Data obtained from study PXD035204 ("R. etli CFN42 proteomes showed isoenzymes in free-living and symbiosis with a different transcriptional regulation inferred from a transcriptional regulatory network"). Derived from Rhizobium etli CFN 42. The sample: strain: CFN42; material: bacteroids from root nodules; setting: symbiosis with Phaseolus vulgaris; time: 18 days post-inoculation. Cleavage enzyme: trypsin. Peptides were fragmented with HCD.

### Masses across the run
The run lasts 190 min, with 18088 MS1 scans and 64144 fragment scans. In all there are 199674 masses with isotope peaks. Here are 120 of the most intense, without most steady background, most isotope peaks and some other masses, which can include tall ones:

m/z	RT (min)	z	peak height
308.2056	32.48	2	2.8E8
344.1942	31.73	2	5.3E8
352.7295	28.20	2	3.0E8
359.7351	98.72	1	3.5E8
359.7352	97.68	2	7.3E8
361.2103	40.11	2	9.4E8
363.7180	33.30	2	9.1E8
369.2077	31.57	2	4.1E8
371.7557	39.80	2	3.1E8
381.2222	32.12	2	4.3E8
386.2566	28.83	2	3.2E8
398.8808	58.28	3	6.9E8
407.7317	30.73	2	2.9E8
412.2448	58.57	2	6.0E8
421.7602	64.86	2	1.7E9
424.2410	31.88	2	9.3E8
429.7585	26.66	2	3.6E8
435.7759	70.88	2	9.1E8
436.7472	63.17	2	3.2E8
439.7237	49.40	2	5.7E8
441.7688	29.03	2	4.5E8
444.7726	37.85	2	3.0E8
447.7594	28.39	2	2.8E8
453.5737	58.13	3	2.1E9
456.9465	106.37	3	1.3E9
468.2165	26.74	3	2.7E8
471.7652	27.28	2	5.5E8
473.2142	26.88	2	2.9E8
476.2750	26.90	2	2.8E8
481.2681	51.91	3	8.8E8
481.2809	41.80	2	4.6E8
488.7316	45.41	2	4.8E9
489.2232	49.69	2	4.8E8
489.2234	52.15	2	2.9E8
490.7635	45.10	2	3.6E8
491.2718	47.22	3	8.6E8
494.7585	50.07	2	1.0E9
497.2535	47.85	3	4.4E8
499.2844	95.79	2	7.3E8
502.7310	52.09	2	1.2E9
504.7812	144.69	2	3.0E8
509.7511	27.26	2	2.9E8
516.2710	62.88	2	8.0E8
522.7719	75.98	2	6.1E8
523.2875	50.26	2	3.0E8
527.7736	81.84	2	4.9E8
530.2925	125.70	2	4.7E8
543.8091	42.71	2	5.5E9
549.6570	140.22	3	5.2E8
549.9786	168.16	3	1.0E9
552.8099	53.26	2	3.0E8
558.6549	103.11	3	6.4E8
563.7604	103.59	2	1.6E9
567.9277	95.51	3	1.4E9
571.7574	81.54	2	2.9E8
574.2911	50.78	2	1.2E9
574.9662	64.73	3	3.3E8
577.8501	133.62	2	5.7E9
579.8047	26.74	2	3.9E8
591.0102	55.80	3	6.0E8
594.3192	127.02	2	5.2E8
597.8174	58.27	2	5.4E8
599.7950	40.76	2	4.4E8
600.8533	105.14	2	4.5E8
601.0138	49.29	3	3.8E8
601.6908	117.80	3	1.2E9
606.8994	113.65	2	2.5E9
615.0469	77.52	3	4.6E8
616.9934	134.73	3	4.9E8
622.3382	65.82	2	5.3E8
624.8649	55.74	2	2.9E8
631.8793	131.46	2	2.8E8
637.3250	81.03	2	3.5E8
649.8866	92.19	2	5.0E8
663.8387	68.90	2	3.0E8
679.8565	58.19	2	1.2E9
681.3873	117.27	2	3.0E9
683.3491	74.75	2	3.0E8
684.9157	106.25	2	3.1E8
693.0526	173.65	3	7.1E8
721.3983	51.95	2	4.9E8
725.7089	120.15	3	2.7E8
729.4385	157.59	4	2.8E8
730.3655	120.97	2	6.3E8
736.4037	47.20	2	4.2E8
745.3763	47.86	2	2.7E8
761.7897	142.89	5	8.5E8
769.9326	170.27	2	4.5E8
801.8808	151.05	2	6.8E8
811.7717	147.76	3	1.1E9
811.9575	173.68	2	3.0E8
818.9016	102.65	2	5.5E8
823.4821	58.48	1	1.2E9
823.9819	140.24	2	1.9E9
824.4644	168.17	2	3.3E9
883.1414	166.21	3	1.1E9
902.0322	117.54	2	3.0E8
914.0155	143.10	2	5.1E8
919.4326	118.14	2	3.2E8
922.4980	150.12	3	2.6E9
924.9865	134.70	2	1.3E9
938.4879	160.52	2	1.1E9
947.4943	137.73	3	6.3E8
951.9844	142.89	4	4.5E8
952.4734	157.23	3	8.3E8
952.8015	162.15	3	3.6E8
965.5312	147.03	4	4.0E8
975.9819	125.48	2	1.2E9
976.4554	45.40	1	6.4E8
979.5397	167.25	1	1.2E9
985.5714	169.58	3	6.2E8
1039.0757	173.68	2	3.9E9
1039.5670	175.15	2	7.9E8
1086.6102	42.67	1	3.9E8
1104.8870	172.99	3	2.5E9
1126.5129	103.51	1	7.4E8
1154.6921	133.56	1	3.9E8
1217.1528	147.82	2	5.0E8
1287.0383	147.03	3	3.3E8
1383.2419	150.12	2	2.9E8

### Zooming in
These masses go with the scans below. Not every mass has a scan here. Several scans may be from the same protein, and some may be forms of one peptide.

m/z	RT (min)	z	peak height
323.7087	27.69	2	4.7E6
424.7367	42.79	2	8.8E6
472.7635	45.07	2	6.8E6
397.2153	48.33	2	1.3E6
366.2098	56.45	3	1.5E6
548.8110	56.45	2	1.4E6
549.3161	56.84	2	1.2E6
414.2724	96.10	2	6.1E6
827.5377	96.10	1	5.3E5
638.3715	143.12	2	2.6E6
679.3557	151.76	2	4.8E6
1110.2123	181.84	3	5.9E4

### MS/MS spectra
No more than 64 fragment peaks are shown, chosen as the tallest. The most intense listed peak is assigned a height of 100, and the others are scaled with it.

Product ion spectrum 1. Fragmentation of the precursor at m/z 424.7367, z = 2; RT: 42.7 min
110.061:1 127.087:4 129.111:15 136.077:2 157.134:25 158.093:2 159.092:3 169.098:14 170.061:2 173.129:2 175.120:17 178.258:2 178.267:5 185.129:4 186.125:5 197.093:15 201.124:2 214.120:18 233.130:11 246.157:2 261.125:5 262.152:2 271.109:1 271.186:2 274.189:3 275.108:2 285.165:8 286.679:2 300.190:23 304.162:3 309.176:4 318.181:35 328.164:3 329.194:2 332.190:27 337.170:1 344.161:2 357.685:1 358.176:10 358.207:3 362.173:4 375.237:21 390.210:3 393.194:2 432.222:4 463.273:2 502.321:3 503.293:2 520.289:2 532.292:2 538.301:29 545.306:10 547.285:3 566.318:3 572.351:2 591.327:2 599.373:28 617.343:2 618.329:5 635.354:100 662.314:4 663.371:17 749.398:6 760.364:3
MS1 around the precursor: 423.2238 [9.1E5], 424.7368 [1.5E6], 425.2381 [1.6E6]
Assignments: 136.077 = imm Y, 158.093 = y1-NH3, 173.129 = internal TV-CO, 175.120 = y1, 186.125 = a2, 197.093 = b2-NH3, 201.124 = internal TV, 214.120 = b2, 233.130 = internal PY-CO, 261.125 = internal PY, 274.189 = y2, 309.176 = y5-H2O 2+, 318.181 = y5 2+, 344.161 = internal PYT-H2O, 358.207 = y3-NH3, 362.173 = internal PYT, 375.237 = y3, 520.289 = y4-H2O, 538.301 = y4, 617.343 = y5-H2O, 618.329 = y5-NH3, 635.354 = y5, 749.398 = y6
Top hit: VNPYTVR (confidence 99%)
From: Probable membrane-bound lytic murein transglycosylase protein (RHE_CH03562, Q2K4B8)

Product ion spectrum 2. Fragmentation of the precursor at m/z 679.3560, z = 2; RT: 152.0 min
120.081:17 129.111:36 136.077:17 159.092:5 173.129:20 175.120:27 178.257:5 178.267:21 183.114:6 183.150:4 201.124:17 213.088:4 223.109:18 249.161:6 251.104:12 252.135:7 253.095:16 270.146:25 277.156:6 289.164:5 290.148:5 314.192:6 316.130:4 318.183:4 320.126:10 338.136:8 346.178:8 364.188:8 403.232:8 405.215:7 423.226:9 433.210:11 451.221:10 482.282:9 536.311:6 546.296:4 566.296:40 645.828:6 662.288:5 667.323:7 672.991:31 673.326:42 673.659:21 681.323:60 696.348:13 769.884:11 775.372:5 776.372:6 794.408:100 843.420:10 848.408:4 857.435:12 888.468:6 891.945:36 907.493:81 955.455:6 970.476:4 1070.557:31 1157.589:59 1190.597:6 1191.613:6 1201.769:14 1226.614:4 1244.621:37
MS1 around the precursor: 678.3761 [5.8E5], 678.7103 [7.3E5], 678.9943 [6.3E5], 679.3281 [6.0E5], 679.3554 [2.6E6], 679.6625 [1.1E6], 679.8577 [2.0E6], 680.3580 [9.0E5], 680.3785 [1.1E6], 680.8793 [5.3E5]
Assignments: 136.077 = imm Y, 173.129 = a2, 175.120 = y1, 183.114 = b2-H2O, 201.124 = b2, 223.109 = internal SY-CO, 249.161 = internal YL-CO, 251.104 = internal SY, 270.146 = b3-H2O, 277.156 = internal YL, 290.148 = y2, 320.126 = internal SSY-H2O, 338.136 = internal SSY, 346.178 = internal SYL-H2O, 364.188 = internal SYL, 403.232 = y3, 423.226 = a4, 433.210 = b4-H2O, 451.221 = b4, 546.296 = b5-H2O, 566.296 = y4, 681.323 = y5, 794.408 = y6, 907.493 = y7, 1070.557 = y8, 1157.589 = y9, 1226.614 = y10-H2O, 1244.621 = y10
Top hit: LSSYLLDYIDR (confidence 99%)
From: GDP-mannose pyrophosphatase (RHE_CH01485, Q2KA48)

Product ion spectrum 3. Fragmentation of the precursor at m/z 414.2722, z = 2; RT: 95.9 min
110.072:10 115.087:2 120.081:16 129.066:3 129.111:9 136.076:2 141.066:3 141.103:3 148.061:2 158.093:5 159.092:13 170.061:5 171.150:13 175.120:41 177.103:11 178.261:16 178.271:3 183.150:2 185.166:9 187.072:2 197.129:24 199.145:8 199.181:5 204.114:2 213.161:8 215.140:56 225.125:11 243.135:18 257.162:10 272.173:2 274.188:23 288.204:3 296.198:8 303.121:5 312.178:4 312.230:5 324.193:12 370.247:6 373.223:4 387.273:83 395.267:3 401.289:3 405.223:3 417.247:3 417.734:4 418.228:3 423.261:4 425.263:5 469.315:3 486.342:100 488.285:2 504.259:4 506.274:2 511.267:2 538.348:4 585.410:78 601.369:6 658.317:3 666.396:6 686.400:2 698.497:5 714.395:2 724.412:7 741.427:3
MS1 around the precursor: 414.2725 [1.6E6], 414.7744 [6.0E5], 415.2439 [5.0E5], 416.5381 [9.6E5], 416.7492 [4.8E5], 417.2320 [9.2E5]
Assignments: 158.093 = y1-NH3, 171.150 = internal VV-CO, 175.120 = y1, 185.166 = internal LV-CO, 199.145 = internal VV, 213.161 = internal LV, 215.140 = a2, 225.125 = b2-H2O, 243.135 = b2, 257.162 = y2-NH3, 274.188 = y2, 312.230 = internal LVV, 324.193 = b3-H2O, 370.247 = y3-NH3, 387.273 = y3, 423.261 = b4-H2O, 469.315 = y4-NH3, 486.342 = y4, 585.410 = y5, 698.497 = y6
Top hit: ELVVLVR (confidence 99%)
From: GDP-mannose pyrophosphatase (RHE_CH01485, Q2KA48)

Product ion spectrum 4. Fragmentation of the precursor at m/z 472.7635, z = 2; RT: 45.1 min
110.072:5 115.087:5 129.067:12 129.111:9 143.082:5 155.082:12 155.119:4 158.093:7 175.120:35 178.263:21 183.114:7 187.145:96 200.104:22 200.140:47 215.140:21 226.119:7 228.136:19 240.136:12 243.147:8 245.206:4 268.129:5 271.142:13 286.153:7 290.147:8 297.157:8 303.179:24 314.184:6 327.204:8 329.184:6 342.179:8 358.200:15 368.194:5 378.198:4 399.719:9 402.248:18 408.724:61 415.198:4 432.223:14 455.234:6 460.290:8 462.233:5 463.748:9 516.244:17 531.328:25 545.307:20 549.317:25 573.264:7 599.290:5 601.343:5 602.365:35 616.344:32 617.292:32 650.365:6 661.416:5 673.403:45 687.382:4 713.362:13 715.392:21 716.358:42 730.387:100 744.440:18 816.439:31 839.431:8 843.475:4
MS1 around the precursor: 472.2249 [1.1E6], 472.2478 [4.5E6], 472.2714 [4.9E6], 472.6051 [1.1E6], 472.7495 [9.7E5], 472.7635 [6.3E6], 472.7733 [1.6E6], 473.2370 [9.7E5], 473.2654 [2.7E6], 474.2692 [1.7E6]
Assignments: 158.093 = y1-NH3, 175.120 = y1, 187.145 = a2, 215.140 = b2, 286.153 = y2-NH3, 303.179 = y2, 329.184 = b3, 415.198 = y3-NH3, 432.223 = y3, 545.307 = y4, 616.344 = y5, 713.362 = y6-NH3, 730.387 = y6, 843.475 = y7
Top hit: TLNAIEQR (confidence 99%)
From: Probable membrane-bound lytic murein transglycosylase protein (RHE_CH03562, Q2K4B8)
Probable co-eluting peptide: AGAAAAAATLR (2+, m/z 472.27): 129.067 = b2, 200.104 = b3, 271.142 = b4, 342.179 = b5, 460.290 = y4, 531.328 = y5, 602.365 = y6, 673.403 = y7, 744.440 = y8

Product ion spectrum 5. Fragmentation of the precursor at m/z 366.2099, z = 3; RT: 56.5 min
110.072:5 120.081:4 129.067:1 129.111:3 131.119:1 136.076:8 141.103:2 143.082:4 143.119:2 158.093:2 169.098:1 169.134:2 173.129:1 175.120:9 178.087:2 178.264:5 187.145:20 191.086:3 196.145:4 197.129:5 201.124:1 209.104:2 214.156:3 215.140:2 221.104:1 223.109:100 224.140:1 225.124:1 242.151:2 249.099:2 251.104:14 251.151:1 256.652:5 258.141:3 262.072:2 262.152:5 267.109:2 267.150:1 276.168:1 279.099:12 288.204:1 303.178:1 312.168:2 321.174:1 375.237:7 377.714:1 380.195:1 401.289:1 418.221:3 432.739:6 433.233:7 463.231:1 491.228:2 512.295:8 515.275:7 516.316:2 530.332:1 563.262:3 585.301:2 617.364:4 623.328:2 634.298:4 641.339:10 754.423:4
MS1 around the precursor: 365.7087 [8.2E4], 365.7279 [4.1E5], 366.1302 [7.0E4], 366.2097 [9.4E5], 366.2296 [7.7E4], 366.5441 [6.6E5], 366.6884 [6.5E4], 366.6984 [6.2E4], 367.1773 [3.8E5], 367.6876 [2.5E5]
Assignments: 110.072 = imm H, 158.093 = y1-NH3, 175.120 = y1, 187.145 = a2, 197.129 = b2-H2O, 215.140 = b2, 256.652 = y4 2+, 262.152 = y2, 312.168 = y5-H2O 2+, 321.174 = y5 2+, 375.237 = y3, 377.714 = y6 2+, 380.195 = internal IEH, 432.739 = y7-H2O 2+, 433.233 = y7-NH3 2+, 512.295 = y4, 623.328 = y5-H2O, 641.339 = y5, 754.423 = y6
Top hit: TLQIEHLSR (confidence 99%)
From: Transcriptional regulator protein, LacI family (RHE_PB00134, Q2K261)

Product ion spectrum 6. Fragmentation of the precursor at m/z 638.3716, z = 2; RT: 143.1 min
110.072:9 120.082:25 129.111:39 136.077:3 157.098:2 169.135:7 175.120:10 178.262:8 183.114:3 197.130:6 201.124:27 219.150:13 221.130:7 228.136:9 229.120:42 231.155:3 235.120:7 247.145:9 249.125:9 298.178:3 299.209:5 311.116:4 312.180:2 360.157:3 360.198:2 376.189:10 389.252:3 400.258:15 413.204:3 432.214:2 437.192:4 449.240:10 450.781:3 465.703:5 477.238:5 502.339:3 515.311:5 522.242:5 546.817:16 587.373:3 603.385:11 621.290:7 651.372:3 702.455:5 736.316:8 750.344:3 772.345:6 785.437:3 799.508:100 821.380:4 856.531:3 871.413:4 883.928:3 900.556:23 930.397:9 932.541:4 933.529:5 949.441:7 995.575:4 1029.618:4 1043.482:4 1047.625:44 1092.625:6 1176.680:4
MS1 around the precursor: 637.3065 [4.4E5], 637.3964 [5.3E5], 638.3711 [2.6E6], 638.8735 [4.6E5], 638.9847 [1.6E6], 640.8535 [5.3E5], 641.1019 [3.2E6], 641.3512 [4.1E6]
Assignments: 120.082 = imm F, 169.135 = internal PV-CO, 175.120 = y1, 197.130 = internal PV, 201.124 = a2, 221.130 = internal FT-CO, 229.120 = b2, 249.125 = internal FT, 298.178 = internal TPV, 376.189 = b3, 389.252 = y3, 400.258 = y7 2+, 449.240 = a4, 450.781 = y8 2+, 477.238 = b4, 502.339 = y4, 515.311 = y9-H2O 2+, 603.385 = y5, 702.455 = y6, 799.508 = y7, 900.556 = y8, 1029.618 = y9-H2O, 1047.625 = y9
Top hit: VEFTPVTLITR (confidence 99%)
From: Transcriptional regulator protein, LacI family (RHE_PB00134, Q2K261)

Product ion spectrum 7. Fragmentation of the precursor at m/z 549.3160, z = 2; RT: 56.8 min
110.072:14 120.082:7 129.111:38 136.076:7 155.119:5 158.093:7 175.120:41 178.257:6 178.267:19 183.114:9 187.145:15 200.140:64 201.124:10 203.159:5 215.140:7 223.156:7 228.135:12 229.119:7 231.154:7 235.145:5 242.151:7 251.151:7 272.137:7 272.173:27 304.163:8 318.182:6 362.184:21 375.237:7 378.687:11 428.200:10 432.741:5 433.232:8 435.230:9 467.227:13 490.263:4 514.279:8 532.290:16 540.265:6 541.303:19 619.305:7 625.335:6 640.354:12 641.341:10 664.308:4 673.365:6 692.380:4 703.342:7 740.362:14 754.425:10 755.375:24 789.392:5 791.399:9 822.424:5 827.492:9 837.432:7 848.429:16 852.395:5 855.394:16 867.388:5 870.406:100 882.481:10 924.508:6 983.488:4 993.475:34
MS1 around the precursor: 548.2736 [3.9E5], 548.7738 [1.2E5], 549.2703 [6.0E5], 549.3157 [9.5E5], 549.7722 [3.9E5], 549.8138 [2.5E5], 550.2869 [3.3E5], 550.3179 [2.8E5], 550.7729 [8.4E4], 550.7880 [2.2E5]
Assignments: 110.072 = imm H, 158.093 = y1-NH3, 175.120 = y1, 187.145 = a2, 215.140 = b2, 375.237 = y3, 432.741 = y7-H2O 2+, 433.232 = y7-NH3 2+, 641.341 = y5, 754.425 = y6, 882.481 = y7
Top hit: TLQIEHLSR as its M+1 isotope (confidence 90%)
From: Transcriptional regulator protein, LacI family (RHE_PB00134, Q2K261)

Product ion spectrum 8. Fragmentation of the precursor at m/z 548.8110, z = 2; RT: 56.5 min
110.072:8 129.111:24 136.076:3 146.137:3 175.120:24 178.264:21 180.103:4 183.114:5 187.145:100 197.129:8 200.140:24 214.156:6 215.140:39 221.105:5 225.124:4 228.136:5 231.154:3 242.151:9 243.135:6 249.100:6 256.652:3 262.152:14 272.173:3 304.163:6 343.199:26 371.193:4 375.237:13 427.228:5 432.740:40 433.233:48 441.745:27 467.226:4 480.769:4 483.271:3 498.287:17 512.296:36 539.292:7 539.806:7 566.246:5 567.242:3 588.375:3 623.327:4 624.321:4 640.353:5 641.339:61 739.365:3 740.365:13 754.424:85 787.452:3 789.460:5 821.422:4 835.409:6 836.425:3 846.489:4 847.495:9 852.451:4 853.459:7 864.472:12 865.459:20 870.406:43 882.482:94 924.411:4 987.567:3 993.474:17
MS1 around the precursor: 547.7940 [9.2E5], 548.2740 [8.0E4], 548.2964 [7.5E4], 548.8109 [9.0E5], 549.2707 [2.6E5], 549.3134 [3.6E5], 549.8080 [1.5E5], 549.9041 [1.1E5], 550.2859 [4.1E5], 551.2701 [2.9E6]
Same neutral mass as scan 5, at another charge and at about the same time. Shared peaks include scan 5's b2, y1, y2, y3, y4, y4 2+, y5 and y6.
Assignments: 110.072 = imm H, 175.120 = y1, 187.145 = a2, 197.129 = b2-H2O, 214.156 = internal LQ-CO, 215.140 = b2, 225.124 = internal IE-H2O, 242.151 = internal LQ, 243.135 = internal IE, 256.652 = y4 2+, 262.152 = y2, 343.199 = b3, 371.193 = internal QIE, 375.237 = y3, 432.740 = y7-H2O 2+, 433.233 = y7-NH3 2+, 441.745 = y7 2+, 467.226 = internal EHLS, 498.287 = y8 2+, 512.296 = y4, 539.806 = prec-H2O 2+, 623.327 = y5-H2O, 641.339 = y5, 754.424 = y6, 864.472 = y7-H2O, 865.459 = y7-NH3, 882.482 = y7
Top hit: TLQIEHLSR (confidence 99%)
From: Transcriptional regulator protein, LacI family (RHE_PB00134, Q2K261)

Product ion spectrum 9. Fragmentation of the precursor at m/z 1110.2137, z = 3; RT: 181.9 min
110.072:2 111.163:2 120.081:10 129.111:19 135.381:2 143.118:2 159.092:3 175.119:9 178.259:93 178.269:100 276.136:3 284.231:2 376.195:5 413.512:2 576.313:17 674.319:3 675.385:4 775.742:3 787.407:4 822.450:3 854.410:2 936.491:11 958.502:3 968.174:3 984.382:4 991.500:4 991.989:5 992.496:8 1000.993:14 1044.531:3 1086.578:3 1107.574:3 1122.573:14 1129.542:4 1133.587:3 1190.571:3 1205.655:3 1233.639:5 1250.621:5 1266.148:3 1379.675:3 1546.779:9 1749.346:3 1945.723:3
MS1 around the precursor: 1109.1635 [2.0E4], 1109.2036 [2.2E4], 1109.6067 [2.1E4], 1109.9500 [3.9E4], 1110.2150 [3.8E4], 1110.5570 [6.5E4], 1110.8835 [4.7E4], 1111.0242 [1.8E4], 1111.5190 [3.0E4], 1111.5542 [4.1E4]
Assignments: none made
Top hit: not identified

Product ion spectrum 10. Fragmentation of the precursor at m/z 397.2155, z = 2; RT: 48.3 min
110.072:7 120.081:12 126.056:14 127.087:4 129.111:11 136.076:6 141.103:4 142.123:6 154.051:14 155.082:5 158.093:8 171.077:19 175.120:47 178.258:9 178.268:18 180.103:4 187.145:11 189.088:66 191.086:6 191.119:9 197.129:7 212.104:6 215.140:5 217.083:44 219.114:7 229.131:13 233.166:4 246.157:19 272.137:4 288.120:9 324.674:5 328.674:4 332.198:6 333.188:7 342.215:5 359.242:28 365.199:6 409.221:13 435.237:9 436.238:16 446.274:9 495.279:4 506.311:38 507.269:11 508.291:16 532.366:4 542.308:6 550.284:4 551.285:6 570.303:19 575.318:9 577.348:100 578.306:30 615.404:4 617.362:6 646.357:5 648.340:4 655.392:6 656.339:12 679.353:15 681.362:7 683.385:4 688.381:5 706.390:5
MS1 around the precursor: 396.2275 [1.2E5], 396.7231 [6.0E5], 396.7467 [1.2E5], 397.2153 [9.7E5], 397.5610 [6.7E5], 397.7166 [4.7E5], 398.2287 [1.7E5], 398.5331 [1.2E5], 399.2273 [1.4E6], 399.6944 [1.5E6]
Assignments: 120.081 = imm F, 158.093 = y1-NH3, 175.120 = y1, 189.088 = a2, 191.119 = internal AF-CO, 217.083 = b2, 219.114 = internal AF, 229.131 = y2-NH3, 246.157 = y2, 288.120 = b3, 332.198 = internal AFI, 342.215 = y3-NH3, 359.242 = y3, 506.311 = y4, 577.348 = y5, 688.381 = y6-H2O, 706.390 = y6
Top hit: SEAFIAR (confidence 99%)
From: Transcriptional regulator protein, LacI family (RHE_PB00134, Q2K261)

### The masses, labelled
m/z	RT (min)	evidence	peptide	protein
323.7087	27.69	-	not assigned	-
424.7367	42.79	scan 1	VNPYTVR	Probable membrane-bound lytic murein transglycosylase protein (Q2K4B8)
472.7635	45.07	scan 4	TLNAIEQR	Probable membrane-bound lytic murein transglycosylase protein (Q2K4B8)
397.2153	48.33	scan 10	SEAFIAR	Transcriptional regulator protein, LacI family (Q2K261)
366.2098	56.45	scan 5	TLQIEHLSR	Transcriptional regulator protein, LacI family (Q2K261)
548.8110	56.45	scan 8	TLQIEHLSR	Transcriptional regulator protein, LacI family (Q2K261)
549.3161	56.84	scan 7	TLQIEHLSR as its M+1 isotope	Transcriptional regulator protein, LacI family (Q2K261)
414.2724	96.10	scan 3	ELVVLVR	GDP-mannose pyrophosphatase (Q2KA48)
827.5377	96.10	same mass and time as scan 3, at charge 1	ELVVLVR	GDP-mannose pyrophosphatase (Q2KA48)
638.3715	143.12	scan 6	VEFTPVTLITR	Transcriptional regulator protein, LacI family (Q2K261)
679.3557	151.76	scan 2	LSSYLLDYIDR	GDP-mannose pyrophosphatase (Q2KA48)
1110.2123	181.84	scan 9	not assigned	-

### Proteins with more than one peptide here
- Scans 1 and 4: 2 peptides of Probable membrane-bound lytic murein transglycosylase protein (RHE_CH03562, Q2K4B8). These scans cover residues 92-98 and 110-117 of its 407 residues.
- Scans 2 and 3: 2 peptides of GDP-mannose pyrophosphatase (RHE_CH01485, Q2KA48). These scans cover residues 23-33 and 61-67 of its 196 residues.
- Scans 5, 6, 7, 8 and 10: 3 peptides of Transcriptional regulator protein, LacI family (RHE_PB00134, Q2K261). These scans cover residues 69-77, 188-194 and 306-316 of its 319 residues.